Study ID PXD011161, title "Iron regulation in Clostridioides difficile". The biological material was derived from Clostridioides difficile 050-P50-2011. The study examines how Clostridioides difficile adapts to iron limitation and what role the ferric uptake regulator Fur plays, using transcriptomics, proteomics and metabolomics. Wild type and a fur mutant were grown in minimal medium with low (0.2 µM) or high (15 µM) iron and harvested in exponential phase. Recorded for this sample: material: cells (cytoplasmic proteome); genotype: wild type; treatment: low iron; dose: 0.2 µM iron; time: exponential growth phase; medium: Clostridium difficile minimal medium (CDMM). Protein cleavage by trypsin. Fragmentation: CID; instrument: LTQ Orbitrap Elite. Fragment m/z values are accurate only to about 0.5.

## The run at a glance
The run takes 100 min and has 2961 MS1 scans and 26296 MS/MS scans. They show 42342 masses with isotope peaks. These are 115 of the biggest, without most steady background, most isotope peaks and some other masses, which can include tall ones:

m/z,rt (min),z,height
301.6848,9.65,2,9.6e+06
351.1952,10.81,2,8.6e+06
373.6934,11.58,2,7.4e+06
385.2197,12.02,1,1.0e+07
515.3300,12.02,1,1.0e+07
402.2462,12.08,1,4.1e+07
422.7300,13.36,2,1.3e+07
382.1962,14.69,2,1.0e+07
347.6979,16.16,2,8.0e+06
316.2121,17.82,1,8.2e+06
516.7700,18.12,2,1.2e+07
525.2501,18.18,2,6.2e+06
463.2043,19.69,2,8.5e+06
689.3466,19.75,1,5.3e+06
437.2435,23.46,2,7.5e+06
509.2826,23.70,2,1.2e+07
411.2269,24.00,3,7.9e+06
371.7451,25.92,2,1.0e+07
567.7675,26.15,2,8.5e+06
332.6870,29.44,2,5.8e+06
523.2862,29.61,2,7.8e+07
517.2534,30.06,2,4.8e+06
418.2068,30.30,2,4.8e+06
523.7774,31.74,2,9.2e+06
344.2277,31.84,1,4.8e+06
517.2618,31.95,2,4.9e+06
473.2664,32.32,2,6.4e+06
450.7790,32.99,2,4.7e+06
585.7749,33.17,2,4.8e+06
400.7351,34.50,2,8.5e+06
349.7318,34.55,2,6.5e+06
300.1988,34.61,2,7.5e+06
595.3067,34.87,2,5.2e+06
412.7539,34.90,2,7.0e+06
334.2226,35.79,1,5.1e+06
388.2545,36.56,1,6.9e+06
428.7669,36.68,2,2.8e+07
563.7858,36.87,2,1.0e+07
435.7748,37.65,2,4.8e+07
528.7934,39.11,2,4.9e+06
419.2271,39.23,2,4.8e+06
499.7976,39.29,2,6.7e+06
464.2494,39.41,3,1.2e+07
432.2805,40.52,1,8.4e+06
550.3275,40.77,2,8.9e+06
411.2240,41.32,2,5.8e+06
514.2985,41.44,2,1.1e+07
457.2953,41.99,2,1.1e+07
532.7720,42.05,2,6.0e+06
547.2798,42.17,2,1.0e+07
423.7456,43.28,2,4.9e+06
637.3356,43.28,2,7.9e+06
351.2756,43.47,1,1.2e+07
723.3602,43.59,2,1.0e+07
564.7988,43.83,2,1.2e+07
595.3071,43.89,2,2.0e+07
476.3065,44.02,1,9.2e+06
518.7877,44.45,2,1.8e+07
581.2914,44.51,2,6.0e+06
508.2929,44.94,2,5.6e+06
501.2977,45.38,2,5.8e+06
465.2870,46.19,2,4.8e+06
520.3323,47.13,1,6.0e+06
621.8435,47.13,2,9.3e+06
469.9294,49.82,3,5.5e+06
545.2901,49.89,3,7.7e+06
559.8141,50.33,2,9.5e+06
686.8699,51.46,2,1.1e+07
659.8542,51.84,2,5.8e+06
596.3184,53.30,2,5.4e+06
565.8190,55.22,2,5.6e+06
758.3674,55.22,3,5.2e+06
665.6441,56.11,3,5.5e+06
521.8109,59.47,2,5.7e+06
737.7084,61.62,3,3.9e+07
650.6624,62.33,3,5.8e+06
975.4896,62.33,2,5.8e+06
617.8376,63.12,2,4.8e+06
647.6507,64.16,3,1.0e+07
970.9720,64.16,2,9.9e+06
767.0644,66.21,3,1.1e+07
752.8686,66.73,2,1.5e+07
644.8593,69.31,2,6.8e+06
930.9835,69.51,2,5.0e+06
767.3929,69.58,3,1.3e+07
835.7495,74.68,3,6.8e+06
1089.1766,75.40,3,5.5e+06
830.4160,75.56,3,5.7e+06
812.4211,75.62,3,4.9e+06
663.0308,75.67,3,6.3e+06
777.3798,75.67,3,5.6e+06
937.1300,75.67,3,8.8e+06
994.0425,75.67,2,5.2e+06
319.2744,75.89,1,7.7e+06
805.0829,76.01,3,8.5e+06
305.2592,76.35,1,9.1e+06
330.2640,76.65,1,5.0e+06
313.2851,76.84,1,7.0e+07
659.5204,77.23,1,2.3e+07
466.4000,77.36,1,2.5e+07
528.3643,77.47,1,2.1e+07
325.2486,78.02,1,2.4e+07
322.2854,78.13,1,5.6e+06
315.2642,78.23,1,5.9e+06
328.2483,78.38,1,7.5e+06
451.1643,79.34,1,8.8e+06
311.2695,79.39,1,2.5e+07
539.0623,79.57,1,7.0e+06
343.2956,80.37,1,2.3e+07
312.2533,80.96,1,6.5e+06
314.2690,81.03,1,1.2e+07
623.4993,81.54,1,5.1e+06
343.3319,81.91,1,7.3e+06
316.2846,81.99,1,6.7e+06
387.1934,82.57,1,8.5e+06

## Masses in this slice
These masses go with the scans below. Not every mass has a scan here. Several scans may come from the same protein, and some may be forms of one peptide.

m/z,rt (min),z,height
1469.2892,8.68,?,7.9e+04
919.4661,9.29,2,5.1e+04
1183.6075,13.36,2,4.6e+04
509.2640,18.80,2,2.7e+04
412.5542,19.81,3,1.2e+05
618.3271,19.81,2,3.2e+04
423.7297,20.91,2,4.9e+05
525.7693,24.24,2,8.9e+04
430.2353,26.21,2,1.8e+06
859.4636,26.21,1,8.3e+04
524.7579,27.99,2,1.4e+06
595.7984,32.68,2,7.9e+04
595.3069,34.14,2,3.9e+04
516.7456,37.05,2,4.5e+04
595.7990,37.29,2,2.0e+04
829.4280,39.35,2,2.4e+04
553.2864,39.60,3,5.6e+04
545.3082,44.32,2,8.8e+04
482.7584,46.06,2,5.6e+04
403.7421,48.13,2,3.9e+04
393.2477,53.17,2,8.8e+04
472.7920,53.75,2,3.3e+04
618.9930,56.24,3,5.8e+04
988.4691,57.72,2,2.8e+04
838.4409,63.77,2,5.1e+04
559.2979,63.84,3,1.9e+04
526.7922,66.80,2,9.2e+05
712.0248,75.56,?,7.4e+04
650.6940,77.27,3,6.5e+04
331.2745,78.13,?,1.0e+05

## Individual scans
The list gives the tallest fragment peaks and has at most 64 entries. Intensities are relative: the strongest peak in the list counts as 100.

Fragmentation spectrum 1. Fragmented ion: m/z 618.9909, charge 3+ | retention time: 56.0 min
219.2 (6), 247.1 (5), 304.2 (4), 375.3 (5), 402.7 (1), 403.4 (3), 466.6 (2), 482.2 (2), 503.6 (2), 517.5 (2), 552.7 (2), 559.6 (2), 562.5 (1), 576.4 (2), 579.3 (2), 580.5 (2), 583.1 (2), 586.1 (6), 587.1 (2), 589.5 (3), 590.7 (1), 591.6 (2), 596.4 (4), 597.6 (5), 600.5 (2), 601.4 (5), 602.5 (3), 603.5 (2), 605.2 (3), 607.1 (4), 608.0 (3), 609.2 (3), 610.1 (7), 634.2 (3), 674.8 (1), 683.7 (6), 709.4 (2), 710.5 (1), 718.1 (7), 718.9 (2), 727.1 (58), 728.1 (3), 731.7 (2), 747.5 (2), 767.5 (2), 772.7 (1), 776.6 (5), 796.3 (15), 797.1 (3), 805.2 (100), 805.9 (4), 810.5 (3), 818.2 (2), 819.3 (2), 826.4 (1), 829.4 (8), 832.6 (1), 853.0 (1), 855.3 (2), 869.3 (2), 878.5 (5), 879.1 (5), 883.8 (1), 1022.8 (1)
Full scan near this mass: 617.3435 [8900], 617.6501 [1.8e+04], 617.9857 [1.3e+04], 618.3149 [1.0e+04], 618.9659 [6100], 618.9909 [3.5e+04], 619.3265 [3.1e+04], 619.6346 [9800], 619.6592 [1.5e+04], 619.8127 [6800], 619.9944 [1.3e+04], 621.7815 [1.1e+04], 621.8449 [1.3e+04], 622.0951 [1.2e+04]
Likeliest peptide: VFGVSVDKVNTLNYDGK
Estimated confidence: 99%
Peak identities:
* 805.2 = y15(2+)
* 727.1 = y13(2+)
* 796.3 = y15-18(2+)
* 683.7 = y12(2+)
* 219.2 = a2
* 878.5 = y16(2+)
* 776.6 = y14(2+)
* 247.1 = b2
* 304.2 = b3
* 596.4 = y5
* 403.4 = b4
* 810.5 = y7
* 589.5 = b6
* 634.2 = y11(2+)
* 709.4 = y6
* 579.3 = y5-17
* 466.6 = b9(2+)
* 710.5 = y6 13C

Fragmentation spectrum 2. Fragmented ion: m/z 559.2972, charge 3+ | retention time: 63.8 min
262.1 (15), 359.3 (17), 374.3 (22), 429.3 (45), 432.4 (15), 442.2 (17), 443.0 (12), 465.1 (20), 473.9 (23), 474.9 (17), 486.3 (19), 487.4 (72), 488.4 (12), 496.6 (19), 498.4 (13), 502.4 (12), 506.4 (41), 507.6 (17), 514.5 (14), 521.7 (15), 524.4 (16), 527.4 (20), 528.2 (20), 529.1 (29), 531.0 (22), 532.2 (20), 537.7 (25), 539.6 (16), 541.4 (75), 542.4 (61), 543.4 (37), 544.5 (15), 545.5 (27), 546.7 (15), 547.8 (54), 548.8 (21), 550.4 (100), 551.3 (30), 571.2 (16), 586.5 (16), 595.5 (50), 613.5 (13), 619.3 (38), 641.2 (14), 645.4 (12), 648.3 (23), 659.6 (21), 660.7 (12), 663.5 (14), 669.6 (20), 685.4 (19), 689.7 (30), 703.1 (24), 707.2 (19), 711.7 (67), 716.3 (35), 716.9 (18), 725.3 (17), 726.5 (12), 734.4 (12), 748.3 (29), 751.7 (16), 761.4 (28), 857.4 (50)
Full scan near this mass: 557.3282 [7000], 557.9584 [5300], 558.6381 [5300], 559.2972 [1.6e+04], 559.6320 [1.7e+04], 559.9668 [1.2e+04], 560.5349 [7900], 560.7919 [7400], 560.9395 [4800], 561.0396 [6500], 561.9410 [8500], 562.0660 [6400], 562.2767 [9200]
Likeliest peptide: M(+15.99)LLIPTNEELM(+15.99)IAR
Estimated confidence: 99%
Peak identities:
* 487.4 = b4
* 595.5 = y10(2+)
* 506.4 = y4
* 619.3 = y5
* 716.3 = b12(2+)
* 748.3 = y6
* 374.3 = b3
* 659.6 = b11(2+)
* 465.1 = b8(2+)
* 496.6 = y8(2+)
* 685.4 = b6
* 359.3 = y3
* 507.6 = y4 13C
* 751.7 = b13(2+)
* 488.4 = b4 13C

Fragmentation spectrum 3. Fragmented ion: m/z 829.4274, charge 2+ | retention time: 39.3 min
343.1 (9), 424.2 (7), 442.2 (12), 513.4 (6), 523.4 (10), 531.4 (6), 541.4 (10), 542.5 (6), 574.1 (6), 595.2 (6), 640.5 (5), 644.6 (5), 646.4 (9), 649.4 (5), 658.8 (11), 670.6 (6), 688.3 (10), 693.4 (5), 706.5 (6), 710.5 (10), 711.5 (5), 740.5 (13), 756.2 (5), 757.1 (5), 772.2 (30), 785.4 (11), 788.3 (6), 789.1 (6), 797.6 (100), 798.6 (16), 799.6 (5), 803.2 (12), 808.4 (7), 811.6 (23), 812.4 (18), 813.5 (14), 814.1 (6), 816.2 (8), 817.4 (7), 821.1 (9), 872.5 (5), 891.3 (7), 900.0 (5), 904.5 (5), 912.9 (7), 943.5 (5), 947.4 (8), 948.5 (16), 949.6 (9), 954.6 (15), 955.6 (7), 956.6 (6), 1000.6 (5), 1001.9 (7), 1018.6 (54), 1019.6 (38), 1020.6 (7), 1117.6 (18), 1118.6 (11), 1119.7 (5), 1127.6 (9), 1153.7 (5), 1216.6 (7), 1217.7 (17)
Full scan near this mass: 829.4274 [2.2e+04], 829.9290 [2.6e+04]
Likeliest peptide: DGGLVVVPM(+15.99)KDSPAEK
Estimated confidence: 99%
Peak identities:
* 1018.6 = y9
* 1019.6 = y9 13C
* 772.2 = y15(2+)
* 1117.6 = y10
* 442.2 = b5
* 658.8 = y12(2+)
* 1118.6 = y10 13C
* 523.4 = b6-18
* 541.4 = b6
* 343.1 = b4
* 646.4 = y6
* 1127.6 = b11
* 424.2 = b5-18
* 1216.6 = y11
* 531.4 = y5
* 640.5 = b7
* 1000.6 = y9-18
* 904.5 = y8-17

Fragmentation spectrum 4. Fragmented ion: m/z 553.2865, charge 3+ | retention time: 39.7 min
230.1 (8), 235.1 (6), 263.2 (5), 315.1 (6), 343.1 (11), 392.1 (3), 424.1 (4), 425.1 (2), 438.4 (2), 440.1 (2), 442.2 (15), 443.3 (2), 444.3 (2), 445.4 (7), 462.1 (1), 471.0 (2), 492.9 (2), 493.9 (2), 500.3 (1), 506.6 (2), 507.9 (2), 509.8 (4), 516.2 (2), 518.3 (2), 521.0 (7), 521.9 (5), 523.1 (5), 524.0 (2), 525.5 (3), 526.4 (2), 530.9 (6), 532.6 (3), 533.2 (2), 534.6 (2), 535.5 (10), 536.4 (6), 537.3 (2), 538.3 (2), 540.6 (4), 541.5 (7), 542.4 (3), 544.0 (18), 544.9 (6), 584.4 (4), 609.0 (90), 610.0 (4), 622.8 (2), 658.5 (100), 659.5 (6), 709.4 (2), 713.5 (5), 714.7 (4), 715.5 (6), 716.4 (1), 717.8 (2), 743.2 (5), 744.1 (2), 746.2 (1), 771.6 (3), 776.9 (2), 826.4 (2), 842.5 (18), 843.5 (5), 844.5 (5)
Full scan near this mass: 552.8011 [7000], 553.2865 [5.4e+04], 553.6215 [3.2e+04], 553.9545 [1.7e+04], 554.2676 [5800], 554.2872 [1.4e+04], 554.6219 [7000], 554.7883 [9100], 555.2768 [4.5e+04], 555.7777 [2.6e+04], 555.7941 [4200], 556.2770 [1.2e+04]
The same neutral mass as scan 3, at another charge and at about the same time. Shared peaks include scan 3's b4, b5 and y12(2+).
Likeliest peptide: DGGLVVVPM(+15.99)KDSPAEK
Estimated confidence: 99%
Peak identities:
* 658.5 = y12(2+)
* 609.0 = y11(2+)
* 442.2 = b5
* 343.1 = b4
* 230.1 = b3
* 509.8 = y9(2+)
* 443.3 = b5 13C

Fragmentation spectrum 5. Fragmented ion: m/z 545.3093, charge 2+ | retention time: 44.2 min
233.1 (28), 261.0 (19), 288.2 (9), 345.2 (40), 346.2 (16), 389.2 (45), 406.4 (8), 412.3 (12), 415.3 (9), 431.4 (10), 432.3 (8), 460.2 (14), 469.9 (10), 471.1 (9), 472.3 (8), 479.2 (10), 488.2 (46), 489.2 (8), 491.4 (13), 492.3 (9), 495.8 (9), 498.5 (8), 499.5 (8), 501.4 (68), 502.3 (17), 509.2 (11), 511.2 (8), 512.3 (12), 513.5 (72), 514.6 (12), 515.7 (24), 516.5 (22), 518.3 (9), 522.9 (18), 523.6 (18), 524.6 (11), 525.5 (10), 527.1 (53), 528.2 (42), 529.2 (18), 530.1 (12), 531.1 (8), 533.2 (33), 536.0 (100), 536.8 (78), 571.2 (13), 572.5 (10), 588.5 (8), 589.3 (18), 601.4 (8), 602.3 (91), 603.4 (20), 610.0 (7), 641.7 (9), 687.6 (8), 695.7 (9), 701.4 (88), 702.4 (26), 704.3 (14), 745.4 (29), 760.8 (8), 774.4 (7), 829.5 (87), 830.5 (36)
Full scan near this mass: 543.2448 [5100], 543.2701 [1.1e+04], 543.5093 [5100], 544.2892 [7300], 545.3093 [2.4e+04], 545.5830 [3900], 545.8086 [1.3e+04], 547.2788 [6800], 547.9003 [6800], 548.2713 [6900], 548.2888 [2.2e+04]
Likeliest peptide: M(+15.99)LQVTGVGLR
Estimated confidence: 99%
Peak identities:
* 536.0 = p-18(2+)
* 602.3 = y6
* 701.4 = y7
* 829.5 = y8
* 501.4 = y5
* 488.2 = b4
* 389.2 = b3
* 345.2 = y3
* 830.5 = y8 13C
* 745.4 = b7
* 233.1 = a2
* 702.4 = y7 13C
* 603.4 = y6 13C
* 261.0 = b2
* 589.3 = b5
* 502.3 = y5 13C
* 460.2 = a4
* 415.3 = y8(2+)
* 288.2 = y2
* 489.2 = b4 13C
* 406.4 = y8-18(2+)
* 774.4 = a8

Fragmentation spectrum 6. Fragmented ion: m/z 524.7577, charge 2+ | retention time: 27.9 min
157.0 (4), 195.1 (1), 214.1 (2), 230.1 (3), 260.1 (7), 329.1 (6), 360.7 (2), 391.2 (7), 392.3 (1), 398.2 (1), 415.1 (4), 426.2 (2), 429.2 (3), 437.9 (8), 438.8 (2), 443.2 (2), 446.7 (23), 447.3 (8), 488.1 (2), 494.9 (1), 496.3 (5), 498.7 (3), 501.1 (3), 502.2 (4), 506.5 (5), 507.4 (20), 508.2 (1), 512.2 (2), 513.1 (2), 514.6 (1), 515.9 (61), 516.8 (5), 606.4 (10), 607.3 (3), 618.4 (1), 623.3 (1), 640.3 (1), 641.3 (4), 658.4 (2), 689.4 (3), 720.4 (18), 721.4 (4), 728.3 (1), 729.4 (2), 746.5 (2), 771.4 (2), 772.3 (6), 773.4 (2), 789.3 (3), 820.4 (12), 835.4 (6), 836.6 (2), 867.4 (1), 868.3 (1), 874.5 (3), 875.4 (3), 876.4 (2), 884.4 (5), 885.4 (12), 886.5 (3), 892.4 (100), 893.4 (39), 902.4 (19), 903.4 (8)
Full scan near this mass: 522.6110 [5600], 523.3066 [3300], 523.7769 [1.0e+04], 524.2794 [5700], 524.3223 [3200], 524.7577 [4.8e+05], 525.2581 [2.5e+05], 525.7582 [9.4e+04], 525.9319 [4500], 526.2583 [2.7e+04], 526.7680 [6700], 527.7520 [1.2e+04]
Likeliest peptide: GVGDNSQMIK
Estimated confidence: 99%
Peak identities:
* 892.4 = y8
* 515.9 = p-18(2+)
* 893.4 = y8 13C
* 446.7 = y8(2+)
* 902.4 = b9
* 720.4 = y6
* 885.4 = b9-17
* 606.4 = y5
* 903.4 = b9 13C
* 391.2 = y3
* 260.1 = y2
* 329.1 = b4
* 835.4 = y7
* 772.3 = b8-17
* 496.3 = y9(2+)
* 884.4 = b9-18
* 721.4 = y6 13C
* 157.0 = b2
* 641.3 = b7-17
* 415.1 = a5
* 789.3 = b8
* 875.4 = y8-17
* 607.3 = y5 13C
* 886.5 = b9-17 13C
* 773.4 = b8-17 13C
* 214.1 = b3
* 658.4 = b7
* 443.2 = b5
* 836.6 = y7 13C
* 876.4 = y8-17 13C
* 392.3 = y3 13C

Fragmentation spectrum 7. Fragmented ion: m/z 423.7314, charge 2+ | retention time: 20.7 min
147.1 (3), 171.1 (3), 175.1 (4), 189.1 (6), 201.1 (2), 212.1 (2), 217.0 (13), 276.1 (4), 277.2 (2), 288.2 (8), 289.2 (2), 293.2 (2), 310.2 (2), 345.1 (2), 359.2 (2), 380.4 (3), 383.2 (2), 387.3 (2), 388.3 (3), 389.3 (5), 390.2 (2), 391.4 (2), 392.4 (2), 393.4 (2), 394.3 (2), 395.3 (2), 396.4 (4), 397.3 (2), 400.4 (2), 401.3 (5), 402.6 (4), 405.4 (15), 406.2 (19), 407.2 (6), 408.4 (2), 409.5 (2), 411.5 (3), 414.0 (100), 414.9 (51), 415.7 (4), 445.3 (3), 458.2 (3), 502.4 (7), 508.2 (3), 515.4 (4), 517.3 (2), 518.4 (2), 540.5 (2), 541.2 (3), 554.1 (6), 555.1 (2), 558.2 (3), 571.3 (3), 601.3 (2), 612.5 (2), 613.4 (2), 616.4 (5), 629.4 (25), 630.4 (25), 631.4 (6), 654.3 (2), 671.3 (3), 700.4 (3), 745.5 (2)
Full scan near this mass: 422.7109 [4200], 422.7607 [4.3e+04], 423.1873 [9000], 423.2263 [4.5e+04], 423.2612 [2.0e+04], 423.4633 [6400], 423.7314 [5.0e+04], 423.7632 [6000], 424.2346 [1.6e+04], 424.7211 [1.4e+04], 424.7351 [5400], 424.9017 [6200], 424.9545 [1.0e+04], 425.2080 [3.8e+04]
Likeliest peptide: TDQIIEK
Estimated confidence: 99%
Peak identities:
* 630.4 = y5
* 217.0 = b2
* 502.4 = y4
* 189.1 = a2
* 631.4 = y5 13C
* 389.3 = y3
* 276.1 = y2
* 458.2 = b4
* 147.1 = y1
* 700.4 = b6
* 571.3 = b5
* 745.5 = y6
* 345.1 = b3
* 613.4 = y5-17

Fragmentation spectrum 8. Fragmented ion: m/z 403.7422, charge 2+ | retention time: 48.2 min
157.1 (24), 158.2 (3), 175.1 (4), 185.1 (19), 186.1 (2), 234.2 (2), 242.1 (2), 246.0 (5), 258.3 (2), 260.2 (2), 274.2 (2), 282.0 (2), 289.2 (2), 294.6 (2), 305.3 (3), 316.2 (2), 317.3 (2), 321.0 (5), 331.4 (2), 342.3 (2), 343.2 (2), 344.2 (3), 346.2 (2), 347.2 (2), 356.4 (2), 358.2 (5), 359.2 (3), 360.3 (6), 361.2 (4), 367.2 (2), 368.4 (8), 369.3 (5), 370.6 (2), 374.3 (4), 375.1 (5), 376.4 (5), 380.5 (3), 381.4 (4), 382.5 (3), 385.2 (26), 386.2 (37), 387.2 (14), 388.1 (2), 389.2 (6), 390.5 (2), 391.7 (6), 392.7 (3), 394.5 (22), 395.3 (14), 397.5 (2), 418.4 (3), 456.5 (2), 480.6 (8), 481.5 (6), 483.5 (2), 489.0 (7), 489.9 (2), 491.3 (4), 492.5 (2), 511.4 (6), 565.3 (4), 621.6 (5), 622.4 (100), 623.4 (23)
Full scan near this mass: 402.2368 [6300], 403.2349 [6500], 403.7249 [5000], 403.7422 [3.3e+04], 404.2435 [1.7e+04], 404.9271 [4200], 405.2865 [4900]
Likeliest peptide: AIGFLTGK
Estimated confidence: 95%
Peak identities:
* 622.4 = y6
* 157.1 = a2
* 623.4 = y6 13C
* 394.5 = p-18(2+)
* 185.1 = b2
* 389.2 = b4
* 565.3 = y5
* 305.3 = y3
* 242.1 = b3

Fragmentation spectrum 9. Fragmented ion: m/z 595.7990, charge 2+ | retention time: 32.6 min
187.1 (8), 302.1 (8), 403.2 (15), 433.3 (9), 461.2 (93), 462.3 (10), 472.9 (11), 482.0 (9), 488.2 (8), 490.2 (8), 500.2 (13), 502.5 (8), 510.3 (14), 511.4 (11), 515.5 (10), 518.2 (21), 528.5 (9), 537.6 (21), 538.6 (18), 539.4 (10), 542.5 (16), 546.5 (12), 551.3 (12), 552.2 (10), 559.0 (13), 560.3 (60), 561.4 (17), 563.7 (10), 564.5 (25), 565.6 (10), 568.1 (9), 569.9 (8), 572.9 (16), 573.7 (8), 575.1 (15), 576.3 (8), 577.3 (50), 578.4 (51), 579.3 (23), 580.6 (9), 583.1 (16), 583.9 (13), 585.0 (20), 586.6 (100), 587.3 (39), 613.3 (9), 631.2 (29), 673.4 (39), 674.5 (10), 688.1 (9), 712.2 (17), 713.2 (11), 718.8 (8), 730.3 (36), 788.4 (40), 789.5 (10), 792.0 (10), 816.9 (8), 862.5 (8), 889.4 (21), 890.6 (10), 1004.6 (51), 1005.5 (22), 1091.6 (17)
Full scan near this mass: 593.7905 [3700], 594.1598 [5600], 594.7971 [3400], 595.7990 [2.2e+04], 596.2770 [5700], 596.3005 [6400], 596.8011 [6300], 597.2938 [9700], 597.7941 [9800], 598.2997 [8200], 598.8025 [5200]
Likeliest peptide: VSDTDLVN(+0.98)GAAK
Estimated confidence: 90%
Peak identities:
* 586.6 = p-18(2+)
* 461.2 = y5
* 560.3 = y6
* 1004.6 = y10
* 788.4 = y8
* 673.4 = y7
* 730.3 = b7
* 631.2 = b6
* 1005.5 = y10 13C
* 518.2 = b5
* 889.4 = y9
* 561.4 = y6 13C
* 1091.6 = y11
* 403.2 = b4
* 500.2 = b5-18
* 546.5 = y11(2+)
* 789.5 = y8 13C
* 674.5 = y7 13C
* 890.6 = y9 13C
* 462.3 = y5 13C
* 613.3 = b6-18
* 187.1 = b2
* 490.2 = a5
* 302.1 = b3
* 502.5 = y10(2+)

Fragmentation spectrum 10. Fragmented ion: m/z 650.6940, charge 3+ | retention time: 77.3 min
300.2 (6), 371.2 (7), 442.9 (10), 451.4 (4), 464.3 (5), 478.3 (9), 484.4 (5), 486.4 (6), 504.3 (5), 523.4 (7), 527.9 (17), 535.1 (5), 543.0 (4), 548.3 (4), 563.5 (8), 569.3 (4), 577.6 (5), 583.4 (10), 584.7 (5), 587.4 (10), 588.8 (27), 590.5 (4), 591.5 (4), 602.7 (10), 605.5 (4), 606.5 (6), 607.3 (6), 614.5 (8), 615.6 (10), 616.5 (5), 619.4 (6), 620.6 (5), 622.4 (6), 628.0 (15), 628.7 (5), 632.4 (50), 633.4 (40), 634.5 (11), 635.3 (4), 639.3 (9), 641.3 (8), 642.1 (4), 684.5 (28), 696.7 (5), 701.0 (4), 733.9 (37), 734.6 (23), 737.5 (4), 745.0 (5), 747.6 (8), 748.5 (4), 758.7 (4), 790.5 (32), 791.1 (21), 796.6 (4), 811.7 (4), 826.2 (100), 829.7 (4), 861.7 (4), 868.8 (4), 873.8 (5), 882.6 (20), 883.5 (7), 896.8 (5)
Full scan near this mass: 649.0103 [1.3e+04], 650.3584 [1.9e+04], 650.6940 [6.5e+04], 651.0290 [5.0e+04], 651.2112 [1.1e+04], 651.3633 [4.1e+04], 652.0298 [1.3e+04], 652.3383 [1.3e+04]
Likeliest peptide: DAIALVLEAVAHPEFGAVK
Estimated confidence: 99%
Peak identities:
* 826.2 = y16(2+)
* 632.4 = y6-18
* 733.9 = y14(2+)
* 790.5 = y15(2+)
* 684.5 = y13(2+)
* 588.8 = y17(3+)
* 882.6 = y17(2+)
* 527.9 = y10(2+)
* 628.0 = y12(2+)
* 442.9 = y8(2+)
* 583.4 = b6
* 602.7 = b12(2+)
* 478.3 = y9(2+)
* 747.6 = y7
* 563.5 = y11(2+)
* 371.2 = b4
* 748.5 = y7 13C

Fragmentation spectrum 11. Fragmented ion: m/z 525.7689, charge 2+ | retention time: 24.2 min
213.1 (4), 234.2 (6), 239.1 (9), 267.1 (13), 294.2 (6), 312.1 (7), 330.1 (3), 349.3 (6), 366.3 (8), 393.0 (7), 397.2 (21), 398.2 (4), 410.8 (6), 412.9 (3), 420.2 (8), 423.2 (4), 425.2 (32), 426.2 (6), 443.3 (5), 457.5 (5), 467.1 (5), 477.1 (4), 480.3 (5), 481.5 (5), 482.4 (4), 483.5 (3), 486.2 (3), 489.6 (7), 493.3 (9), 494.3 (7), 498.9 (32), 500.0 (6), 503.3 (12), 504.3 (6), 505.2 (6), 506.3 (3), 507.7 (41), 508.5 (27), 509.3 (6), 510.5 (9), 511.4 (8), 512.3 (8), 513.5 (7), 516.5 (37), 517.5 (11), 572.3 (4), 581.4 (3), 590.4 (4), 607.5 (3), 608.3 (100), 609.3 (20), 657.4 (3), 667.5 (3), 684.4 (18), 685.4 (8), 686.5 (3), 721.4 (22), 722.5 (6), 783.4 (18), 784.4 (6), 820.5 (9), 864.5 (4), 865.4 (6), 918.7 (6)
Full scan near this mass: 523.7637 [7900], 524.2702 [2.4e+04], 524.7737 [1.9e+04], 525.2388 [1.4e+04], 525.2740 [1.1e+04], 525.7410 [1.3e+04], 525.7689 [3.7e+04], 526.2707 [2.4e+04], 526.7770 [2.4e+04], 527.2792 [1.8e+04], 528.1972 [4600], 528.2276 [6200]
Likeliest peptide: ETVISTADSK
Estimated confidence: 99%
Peak identities:
* 608.3 = y6
* 516.5 = p-18(2+)
* 425.2 = b4-18
* 721.4 = y7
* 609.3 = y6 13C
* 684.4 = b7-18
* 503.3 = y5-18
* 820.5 = y8
* 685.4 = b7-18 13C
* 512.3 = b5-18
* 420.2 = y4
* 312.1 = b3-18
* 426.2 = b4-18 13C
* 722.5 = y7 13C
* 349.3 = y3
* 234.2 = y2
* 443.3 = b4
* 590.4 = y6-18
* 213.1 = b2-18
* 330.1 = b3

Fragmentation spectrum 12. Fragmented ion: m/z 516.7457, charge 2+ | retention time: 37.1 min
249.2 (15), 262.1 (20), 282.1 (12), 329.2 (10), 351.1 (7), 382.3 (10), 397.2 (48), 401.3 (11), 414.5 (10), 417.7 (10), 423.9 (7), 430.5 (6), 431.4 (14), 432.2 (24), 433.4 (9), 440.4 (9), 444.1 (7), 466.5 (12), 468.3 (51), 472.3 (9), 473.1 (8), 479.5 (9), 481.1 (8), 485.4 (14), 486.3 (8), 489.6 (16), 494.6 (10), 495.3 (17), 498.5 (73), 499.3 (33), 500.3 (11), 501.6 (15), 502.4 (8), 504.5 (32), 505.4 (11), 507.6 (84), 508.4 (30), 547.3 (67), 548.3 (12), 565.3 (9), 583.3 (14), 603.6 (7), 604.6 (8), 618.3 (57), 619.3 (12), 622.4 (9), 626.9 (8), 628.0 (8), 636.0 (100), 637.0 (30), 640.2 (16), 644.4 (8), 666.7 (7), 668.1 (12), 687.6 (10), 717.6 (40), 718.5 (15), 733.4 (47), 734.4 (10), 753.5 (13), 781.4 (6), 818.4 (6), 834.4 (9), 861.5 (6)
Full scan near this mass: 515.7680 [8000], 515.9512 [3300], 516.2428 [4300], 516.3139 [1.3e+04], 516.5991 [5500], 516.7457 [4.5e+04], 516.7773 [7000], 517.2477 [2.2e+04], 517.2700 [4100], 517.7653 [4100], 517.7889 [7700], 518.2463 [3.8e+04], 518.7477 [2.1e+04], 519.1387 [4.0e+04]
Likeliest peptide: EGLDADGLDK
Estimated confidence: 99%
Peak identities:
* 507.6 = p-18(2+)
* 547.3 = y5
* 618.3 = y6
* 468.3 = b5-18
* 397.2 = b4-18
* 733.4 = y7
* 432.2 = y4
* 262.1 = y2
* 640.2 = b7-18
* 583.3 = b6-18
* 619.3 = y6 13C
* 548.3 = y5 13C
* 282.1 = b3-18
* 734.4 = y7 13C
* 433.4 = y4 13C
* 423.9 = y8(2+)

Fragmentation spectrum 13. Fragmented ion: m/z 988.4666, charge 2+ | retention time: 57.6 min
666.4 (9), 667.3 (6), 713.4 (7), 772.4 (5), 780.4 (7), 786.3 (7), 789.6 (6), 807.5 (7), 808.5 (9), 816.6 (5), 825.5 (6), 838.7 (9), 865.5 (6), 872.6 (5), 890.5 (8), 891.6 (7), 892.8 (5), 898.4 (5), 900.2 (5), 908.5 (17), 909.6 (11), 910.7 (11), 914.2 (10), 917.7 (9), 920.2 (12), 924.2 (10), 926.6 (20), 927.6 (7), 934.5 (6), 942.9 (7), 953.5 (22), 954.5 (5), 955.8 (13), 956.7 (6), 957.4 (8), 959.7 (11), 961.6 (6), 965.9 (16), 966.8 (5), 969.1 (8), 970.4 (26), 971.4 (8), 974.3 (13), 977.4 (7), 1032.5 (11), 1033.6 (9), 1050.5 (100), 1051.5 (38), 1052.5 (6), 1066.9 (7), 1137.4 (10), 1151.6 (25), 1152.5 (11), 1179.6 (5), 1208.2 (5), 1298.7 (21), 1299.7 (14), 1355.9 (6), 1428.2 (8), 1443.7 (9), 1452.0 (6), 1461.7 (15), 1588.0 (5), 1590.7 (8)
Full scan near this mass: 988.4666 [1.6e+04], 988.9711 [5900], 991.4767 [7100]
Likeliest peptide: LTTAQYFTPN(+0.98)GDYINEK
Estimated confidence: 60%
Other possibilities: LTTAQYFTPNGDYIN(+0.98)EK (confidence 20%); something else (confidence 20%)
Peak identities, taking the likeliest candidate:
* 1050.5 = y9
* 1051.5 = y9 13C
* 1151.6 = y10
* 953.5 = y8
* 1298.7 = y11
* 926.6 = b8
* 908.5 = b8-18
* 1461.7 = y12
* 1299.7 = y11 13C
* 909.6 = b8-18 13C
* 1152.5 = y10 13C
* 1032.5 = y9-18
* 808.5 = b7-17
* 666.4 = y5
* 1443.7 = y12-18
* 807.5 = b7-18
* 927.6 = b8 13C
* 825.5 = b7
* 954.5 = y8 13C

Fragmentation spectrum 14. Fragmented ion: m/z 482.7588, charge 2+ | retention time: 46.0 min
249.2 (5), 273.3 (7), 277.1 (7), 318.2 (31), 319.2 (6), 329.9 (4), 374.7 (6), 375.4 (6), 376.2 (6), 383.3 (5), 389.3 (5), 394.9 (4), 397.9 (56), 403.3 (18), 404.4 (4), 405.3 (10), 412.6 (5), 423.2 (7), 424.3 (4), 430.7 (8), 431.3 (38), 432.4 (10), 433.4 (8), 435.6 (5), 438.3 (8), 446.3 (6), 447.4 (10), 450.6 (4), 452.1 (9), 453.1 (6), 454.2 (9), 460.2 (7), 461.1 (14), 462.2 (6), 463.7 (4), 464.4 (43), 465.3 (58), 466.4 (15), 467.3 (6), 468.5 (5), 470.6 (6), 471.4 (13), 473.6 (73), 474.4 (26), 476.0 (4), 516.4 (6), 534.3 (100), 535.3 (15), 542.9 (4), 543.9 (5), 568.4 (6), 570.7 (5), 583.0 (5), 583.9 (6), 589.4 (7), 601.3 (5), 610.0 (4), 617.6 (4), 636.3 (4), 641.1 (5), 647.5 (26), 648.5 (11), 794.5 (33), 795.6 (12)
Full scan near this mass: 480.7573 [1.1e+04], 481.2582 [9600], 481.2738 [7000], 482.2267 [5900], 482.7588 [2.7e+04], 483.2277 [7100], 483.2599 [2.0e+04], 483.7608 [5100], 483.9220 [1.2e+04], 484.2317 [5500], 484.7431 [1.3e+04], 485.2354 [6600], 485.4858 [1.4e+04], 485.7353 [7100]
Likeliest peptide: GLFLGTNDK
Estimated confidence: 99%
Peak identities:
* 534.3 = y5
* 473.6 = p-18(2+)
* 397.9 = y7(2+)
* 431.3 = b4
* 794.5 = y7
* 318.2 = b3
* 647.5 = y6
* 403.3 = a4
* 535.3 = y5 13C
* 795.6 = y7 13C
* 648.5 = y6 13C
* 432.4 = b4 13C
* 454.2 = y8(2+)
* 589.4 = b6
* 460.2 = y4-17
* 376.2 = y3

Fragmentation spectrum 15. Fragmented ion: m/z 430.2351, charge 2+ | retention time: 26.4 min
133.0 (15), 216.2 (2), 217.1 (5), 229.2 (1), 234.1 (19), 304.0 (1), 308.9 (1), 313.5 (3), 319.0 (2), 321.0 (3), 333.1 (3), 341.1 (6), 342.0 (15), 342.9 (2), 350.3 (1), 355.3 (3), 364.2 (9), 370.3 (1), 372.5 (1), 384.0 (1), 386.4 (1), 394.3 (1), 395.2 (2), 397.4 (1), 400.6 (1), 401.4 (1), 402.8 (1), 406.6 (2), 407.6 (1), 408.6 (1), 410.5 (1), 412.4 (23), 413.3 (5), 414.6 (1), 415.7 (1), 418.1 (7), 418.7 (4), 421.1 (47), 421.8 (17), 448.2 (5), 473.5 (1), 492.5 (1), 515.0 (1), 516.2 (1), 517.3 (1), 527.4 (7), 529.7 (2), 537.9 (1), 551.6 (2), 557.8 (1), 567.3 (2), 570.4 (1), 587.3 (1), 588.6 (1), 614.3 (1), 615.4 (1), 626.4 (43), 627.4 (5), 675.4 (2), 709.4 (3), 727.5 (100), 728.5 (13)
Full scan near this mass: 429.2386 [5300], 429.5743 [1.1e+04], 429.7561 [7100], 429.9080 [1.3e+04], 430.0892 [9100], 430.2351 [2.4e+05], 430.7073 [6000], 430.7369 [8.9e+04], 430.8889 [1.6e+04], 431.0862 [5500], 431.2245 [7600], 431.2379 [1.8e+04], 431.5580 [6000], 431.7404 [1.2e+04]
Likeliest peptide: RGVVDVTN
Estimated confidence: 99%
Peak identities:
* 727.5 = b7
* 421.1 = p-18(2+)
* 626.4 = b6
* 412.4 = b4
* 234.1 = y2
* 133.0 = y1
* 728.5 = b7 13C
* 364.2 = b7(2+)
* 527.4 = b5
* 627.4 = b6 13C
* 448.2 = y4
* 413.3 = b4 13C
* 217.1 = y2-17
* 333.1 = y3
* 709.4 = b7-18
* 395.2 = b4-17

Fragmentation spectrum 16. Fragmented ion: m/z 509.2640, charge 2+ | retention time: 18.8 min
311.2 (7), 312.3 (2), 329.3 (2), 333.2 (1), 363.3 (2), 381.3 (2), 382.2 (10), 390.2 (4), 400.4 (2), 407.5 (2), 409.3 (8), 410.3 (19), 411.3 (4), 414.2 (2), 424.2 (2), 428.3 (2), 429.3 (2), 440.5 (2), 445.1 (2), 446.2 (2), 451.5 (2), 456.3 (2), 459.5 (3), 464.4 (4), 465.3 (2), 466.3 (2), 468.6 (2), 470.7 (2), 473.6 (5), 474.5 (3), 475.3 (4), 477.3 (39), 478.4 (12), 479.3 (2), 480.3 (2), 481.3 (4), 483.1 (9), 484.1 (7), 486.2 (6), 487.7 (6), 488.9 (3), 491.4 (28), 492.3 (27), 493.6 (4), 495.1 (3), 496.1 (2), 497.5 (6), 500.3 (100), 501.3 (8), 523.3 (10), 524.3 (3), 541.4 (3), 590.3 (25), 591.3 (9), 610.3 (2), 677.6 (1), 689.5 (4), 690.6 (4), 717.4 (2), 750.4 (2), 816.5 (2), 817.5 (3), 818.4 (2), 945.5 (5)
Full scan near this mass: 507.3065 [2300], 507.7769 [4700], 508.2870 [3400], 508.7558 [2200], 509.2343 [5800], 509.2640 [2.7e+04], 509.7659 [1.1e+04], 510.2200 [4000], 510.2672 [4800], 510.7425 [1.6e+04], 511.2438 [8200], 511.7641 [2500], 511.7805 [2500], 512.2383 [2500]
Likeliest peptide: EAQVISGGEK
Estimated confidence: 99%
Peak identities:
* 500.3 = p-18(2+)
* 477.3 = y5
* 590.3 = y6
* 410.3 = b4-18
* 478.4 = y5 13C
* 523.3 = b5-18
* 591.3 = y6 13C
* 311.2 = b3-18
* 689.5 = y7
* 390.2 = y4
* 541.4 = b5
* 817.5 = y8
* 610.3 = b6-18

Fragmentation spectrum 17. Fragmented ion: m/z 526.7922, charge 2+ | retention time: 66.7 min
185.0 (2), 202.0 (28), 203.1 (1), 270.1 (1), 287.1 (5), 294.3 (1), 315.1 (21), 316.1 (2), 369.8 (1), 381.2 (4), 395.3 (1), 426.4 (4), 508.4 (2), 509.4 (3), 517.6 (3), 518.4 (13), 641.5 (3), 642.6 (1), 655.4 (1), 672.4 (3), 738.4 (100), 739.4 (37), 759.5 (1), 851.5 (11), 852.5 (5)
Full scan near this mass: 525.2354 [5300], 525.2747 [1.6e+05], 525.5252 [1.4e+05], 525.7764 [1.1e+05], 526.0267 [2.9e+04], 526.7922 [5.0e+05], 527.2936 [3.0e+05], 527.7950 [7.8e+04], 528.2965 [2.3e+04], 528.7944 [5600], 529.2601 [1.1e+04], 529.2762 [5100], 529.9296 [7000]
Likeliest peptide: SNIPLFSFK
Estimated confidence: 99%
Peak identities:
* 738.4 = y6
* 739.4 = y6 13C
* 202.0 = b2
* 315.1 = b3
* 851.5 = y7
* 287.1 = a3
* 852.5 = y7 13C
* 381.2 = y3
* 426.4 = y7(2+)
* 641.5 = y5
* 672.4 = b6
* 185.0 = b2-17
* 655.4 = b6-17
* 759.5 = b7
* 294.3 = y2
* 642.6 = y5 13C

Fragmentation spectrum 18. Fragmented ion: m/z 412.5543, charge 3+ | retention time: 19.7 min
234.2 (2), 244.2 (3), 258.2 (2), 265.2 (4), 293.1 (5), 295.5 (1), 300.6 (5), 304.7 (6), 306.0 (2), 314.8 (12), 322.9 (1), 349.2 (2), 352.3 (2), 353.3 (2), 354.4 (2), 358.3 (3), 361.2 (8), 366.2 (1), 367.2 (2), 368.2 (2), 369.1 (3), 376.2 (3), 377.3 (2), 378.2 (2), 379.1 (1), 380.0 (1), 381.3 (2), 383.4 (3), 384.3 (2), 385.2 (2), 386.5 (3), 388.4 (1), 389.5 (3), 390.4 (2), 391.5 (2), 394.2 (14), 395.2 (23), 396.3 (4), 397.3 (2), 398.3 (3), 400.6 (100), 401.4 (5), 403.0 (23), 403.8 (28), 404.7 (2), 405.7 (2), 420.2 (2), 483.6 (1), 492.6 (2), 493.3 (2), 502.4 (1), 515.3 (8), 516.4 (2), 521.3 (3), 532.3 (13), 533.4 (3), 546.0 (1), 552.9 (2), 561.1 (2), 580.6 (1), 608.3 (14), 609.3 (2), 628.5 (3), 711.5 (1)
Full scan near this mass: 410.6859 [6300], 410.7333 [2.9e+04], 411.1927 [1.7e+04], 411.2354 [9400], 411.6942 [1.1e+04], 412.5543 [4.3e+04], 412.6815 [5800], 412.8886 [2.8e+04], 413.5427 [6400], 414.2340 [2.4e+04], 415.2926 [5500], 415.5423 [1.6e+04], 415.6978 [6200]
Relative to scan 11, the neutral mass is about 185.12 Da heavier. Recurring here: that scan's y2 and y6. Shifted by that mass: that scan's b3 to 515.3 (b5 here), b4 to 628.5 (b6 here).
Likeliest peptide: GKETVISTADSK
Estimated confidence: 99%
Peak identities:
* 608.3 = y6
* 314.8 = b6(2+)
* 361.2 = y7(2+)
* 515.3 = b5
* 304.7 = y6(2+)
* 358.3 = b7(2+)
* 628.5 = b6
* 521.3 = y5
* 398.3 = b4-18
* 609.3 = y6 13C
* 234.2 = y2
* 516.4 = b5 13C

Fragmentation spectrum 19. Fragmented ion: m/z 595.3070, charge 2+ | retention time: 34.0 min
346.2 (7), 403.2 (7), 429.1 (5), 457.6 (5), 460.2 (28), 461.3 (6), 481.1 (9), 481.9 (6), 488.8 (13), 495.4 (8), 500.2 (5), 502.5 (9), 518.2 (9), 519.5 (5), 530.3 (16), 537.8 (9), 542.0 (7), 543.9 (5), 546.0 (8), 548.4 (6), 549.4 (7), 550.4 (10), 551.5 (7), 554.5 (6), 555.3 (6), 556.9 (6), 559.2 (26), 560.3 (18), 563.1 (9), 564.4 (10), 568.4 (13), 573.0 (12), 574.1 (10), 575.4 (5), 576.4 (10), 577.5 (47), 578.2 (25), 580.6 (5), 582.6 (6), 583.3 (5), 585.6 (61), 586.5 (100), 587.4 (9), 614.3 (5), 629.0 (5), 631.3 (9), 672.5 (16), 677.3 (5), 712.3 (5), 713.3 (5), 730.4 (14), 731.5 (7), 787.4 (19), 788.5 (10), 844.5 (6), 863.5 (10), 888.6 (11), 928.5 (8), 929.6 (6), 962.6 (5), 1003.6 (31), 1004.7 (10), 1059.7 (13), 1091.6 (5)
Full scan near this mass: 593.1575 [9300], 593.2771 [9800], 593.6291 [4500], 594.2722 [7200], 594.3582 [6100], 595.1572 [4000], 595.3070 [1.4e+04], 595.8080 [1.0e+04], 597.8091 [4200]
Relative to scan 9, the neutral mass is about 0.98 Da lighter. The peaks in common include scan 9's b4, b5, b6, b7, y10(2+) and y11(2+).
Likeliest peptide: VSDTDLVNGAAK
Estimated confidence: 99%
Peak identities:
* 586.5 = p-18(2+)
* 1003.6 = y10
* 460.2 = y5
* 559.2 = y6
* 787.4 = y8
* 672.5 = y7
* 730.4 = b7
* 888.6 = y9
* 1004.7 = y10 13C
* 788.5 = y8 13C
* 631.3 = b6
* 518.2 = b5
* 502.5 = y10(2+)
* 546.0 = y11(2+)
* 346.2 = y4
* 731.5 = b7 13C
* 403.2 = b4
* 461.3 = y5 13C
* 844.5 = b8
* 500.2 = b5-18
* 712.3 = b7-18

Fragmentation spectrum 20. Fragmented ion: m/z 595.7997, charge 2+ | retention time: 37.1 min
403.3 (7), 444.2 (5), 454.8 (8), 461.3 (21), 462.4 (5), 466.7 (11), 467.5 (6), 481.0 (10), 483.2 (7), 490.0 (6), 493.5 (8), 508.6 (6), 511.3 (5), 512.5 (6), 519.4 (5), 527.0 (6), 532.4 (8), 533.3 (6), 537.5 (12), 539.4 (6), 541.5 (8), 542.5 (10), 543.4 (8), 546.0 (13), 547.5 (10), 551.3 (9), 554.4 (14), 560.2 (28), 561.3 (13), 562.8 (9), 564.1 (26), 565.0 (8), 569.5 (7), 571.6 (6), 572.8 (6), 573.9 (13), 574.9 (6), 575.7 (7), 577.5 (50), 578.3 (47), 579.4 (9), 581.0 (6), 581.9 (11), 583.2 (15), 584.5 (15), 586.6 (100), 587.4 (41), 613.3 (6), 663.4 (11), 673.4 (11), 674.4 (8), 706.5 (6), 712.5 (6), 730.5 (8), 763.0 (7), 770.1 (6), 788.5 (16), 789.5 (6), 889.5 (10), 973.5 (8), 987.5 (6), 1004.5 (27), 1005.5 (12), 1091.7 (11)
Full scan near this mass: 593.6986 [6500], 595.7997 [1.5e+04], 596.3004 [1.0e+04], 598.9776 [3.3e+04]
Same precursor as scan 9, but 5 min later. The peaks in common include that scan's b4, b7, y5, y6, y7, y8, y9 and y10.
Likeliest peptide: VSDTDLVN(+0.98)GAAK
Estimated confidence: 90%
Peak identities:
* 586.6 = p-18(2+)
* 560.2 = y6
* 1004.5 = y10
* 461.3 = y5
* 788.5 = y8
* 561.3 = y6 13C
* 1005.5 = y10 13C
* 673.4 = y7
* 889.5 = y9
* 973.5 = b10
* 730.5 = b7
* 403.3 = b4
* 712.5 = b7-18
* 789.5 = y8 13C
* 613.3 = b6-18
* 987.5 = y10-17
* 444.2 = y5-17
* 462.4 = y5 13C

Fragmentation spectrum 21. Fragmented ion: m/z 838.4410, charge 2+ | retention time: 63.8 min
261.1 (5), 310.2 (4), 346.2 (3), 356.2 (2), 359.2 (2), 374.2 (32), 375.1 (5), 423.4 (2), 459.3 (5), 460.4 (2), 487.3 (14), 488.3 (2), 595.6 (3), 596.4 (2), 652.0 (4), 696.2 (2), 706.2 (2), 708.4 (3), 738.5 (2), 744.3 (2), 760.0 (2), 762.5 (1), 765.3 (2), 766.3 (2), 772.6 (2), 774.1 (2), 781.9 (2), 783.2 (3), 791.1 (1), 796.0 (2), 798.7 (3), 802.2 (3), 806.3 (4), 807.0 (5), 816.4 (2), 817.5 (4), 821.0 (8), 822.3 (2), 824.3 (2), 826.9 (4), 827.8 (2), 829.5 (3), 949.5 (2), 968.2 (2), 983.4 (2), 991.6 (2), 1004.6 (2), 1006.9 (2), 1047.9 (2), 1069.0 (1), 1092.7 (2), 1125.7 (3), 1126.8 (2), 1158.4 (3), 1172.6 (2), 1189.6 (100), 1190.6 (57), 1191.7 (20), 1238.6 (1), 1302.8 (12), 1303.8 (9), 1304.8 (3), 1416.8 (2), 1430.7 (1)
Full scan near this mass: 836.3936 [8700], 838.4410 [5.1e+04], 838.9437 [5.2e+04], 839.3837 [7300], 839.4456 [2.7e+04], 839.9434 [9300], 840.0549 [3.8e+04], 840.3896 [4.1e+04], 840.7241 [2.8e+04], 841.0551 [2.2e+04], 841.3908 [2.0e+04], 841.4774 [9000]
Same neutral mass as scan 2, at another charge and at about the same time. Recurring here: that scan's b3, b4 and y3.
Likeliest peptide: M(+15.99)LLIPTNEELM(+15.99)IAR
Estimated confidence: 99%
Peak identities:
* 1189.6 = y10
* 1190.6 = y10 13C
* 374.2 = b3
* 487.3 = b4
* 1302.8 = y11
* 1303.8 = y11 13C
* 375.1 = b3 13C
* 261.1 = b2
* 459.3 = a4
* 652.0 = y11(2+)
* 829.5 = p-18(2+)
* 346.2 = a3
* 708.4 = y12(2+)
* 1172.6 = y10-17
* 356.2 = b3-18
* 359.2 = y3
* 1430.7 = b12

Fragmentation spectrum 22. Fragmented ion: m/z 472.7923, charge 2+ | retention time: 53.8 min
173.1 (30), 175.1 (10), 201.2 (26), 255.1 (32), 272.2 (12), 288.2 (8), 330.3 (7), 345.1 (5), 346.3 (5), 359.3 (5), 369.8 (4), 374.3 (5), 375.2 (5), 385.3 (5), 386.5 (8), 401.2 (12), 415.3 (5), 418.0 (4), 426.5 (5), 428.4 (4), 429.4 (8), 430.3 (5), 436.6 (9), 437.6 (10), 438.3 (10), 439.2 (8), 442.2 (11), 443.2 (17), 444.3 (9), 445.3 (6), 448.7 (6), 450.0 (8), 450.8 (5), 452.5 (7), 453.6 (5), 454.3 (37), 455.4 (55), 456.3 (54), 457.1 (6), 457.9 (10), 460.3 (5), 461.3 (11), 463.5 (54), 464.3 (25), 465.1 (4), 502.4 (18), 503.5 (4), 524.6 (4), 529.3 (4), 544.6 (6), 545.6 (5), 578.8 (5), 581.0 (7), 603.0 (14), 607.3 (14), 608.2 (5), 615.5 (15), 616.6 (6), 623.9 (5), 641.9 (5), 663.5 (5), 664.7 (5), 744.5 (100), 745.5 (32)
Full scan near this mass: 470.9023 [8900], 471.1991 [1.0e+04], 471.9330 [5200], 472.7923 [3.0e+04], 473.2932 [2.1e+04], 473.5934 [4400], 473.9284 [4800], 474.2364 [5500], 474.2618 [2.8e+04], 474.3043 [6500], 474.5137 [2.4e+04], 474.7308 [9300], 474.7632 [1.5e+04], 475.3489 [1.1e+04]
Likeliest peptide: TVELTILR
Estimated confidence: 99%
Peak identities:
* 744.5 = y6
* 463.5 = p-18(2+)
* 745.5 = y6 13C
* 173.1 = a2
* 201.2 = b2
* 502.4 = y4
* 443.2 = b4
* 615.5 = y5
* 401.2 = y3
* 175.1 = y1
* 288.2 = y2
* 330.3 = b3
* 616.6 = y5 13C
* 415.3 = a4
* 503.5 = y4 13C

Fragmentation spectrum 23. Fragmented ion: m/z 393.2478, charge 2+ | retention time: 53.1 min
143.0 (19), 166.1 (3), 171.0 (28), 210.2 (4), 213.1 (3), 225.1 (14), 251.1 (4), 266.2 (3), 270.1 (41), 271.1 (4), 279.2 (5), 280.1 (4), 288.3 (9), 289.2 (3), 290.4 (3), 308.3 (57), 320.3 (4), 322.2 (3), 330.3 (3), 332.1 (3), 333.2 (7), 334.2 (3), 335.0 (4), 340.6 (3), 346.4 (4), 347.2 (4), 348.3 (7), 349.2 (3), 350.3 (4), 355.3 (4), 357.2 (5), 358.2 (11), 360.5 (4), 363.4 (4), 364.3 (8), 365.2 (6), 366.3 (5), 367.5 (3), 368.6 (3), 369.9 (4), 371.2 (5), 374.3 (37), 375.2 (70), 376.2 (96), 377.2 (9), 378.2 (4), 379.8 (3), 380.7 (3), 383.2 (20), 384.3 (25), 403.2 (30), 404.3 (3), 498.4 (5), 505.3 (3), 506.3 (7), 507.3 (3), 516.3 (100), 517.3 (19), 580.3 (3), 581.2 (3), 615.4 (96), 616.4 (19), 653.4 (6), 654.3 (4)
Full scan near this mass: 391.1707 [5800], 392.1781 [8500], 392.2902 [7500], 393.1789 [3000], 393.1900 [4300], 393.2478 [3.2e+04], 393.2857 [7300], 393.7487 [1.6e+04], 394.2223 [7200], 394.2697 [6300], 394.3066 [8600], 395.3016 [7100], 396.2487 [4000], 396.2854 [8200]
Likeliest peptide: GLVIDLR
Estimated confidence: 98%
Peak identities:
* 516.3 = y4
* 615.4 = y5
* 308.3 = y5(2+)
* 270.1 = b3
* 403.2 = y3
* 171.0 = b2
* 384.3 = p-18(2+)
* 383.2 = b4
* 616.4 = y5 13C
* 143.0 = a2
* 517.3 = y4 13C
* 288.3 = y2
* 404.3 = y3 13C

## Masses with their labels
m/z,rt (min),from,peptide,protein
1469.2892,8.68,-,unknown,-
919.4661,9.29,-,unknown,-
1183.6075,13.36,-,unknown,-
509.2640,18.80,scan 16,EAQVISGGEK,ABC transporter ATP-binding protein (A0AAX3GU34)
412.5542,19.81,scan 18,GKETVISTADSK,ackA
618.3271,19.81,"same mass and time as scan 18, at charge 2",GKETVISTADSK,ackA
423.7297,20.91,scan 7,TDQIIEK,S41 family peptidase (A0A9P4D9Y7)
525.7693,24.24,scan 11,ETVISTADSK,ackA
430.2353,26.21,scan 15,RGVVDVTN,ABC transporter sugar-family permease (A0AB74QH70)
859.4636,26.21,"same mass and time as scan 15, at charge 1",RGVVDVTN,ABC transporter sugar-family permease (A0AB74QH70)
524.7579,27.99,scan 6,GVGDNSQMIK,ABC transporter sugar-family permease (A0AB74QH70)
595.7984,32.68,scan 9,VSDTDLVN(+0.98)GAAK,S41 family peptidase (A0A9P4D9Y7)
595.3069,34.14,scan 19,VSDTDLVNGAAK,S41 family peptidase (A0A9P4D9Y7)
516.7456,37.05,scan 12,EGLDADGLDK,ackA
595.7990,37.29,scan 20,VSDTDLVN(+0.98)GAAK,S41 family peptidase (A0A9P4D9Y7)
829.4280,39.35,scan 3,DGGLVVVPM(+15.99)KDSPAEK,S41 family peptidase (A0A9P4D9Y7)
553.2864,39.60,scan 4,DGGLVVVPM(+15.99)KDSPAEK,S41 family peptidase (A0A9P4D9Y7)
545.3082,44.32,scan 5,M(+15.99)LQVTGVGLR,ABC transporter ATP-binding protein (A0AAX3GU34)
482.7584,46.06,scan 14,GLFLGTNDK,S41 family peptidase (A0A9P4D9Y7)
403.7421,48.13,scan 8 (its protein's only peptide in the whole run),AIGFLTGK,Protein of uncharacterized function DUF116 (A0AB74Q6Y4) (rests on one peptide)
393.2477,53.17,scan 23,GLVIDLR,S41 family peptidase (A0A9P4D9Y7)
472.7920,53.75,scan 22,TVELTILR,S41 family peptidase (A0A9P4D9Y7)
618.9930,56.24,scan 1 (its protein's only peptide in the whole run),VFGVSVDKVNTLNYDGK,rplW (rests on one peptide)
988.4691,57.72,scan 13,LTTAQYFTPN(+0.98)GDYINEK (uncertain),"S41 family peptidase (A0A9P4D9Y7), if the peptide is right"
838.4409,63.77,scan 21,M(+15.99)LLIPTNEELM(+15.99)IAR,ackA
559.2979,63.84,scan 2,M(+15.99)LLIPTNEELM(+15.99)IAR,ackA
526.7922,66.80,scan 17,SNIPLFSFK,ABC transporter sugar-family permease (A0AB74QH70)
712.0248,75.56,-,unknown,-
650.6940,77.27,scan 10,DAIALVLEAVAHPEFGAVK,ackA
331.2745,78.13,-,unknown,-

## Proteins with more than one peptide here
- Scans 2, 10, 11, 12, 18 and 21: 5 peptides of Acetate kinase (ackA, Q18B36). These scans cover residues 63-81, 258-267, 364-375 and 378-391 of its 398 residues.
- Scans 3, 4, 7, 9, 14, 19, 20, 22 and 23: 6 peptides of S41 family peptidase (KRM00_000827, A0A9P4D9Y7). These scans cover residues 67-87, 120-135, 171-178, 189-195 and 236-242 of its 385 residues. Scan 13 may belong here too.
- Scans 5 and 16: 2 peptides of ABC transporter ATP-binding protein (yheS_1, A0AAX3GU34). These scans cover residues 1-10 and 435-444 of its 541 residues.
- Scans 6, 15 and 17: 3 peptides of ABC transporter sugar-family permease (SAMEA1402399_01979, A0AB74QH70). These scans cover residues 107-115, 153-162 and 293-300 of its 300 residues.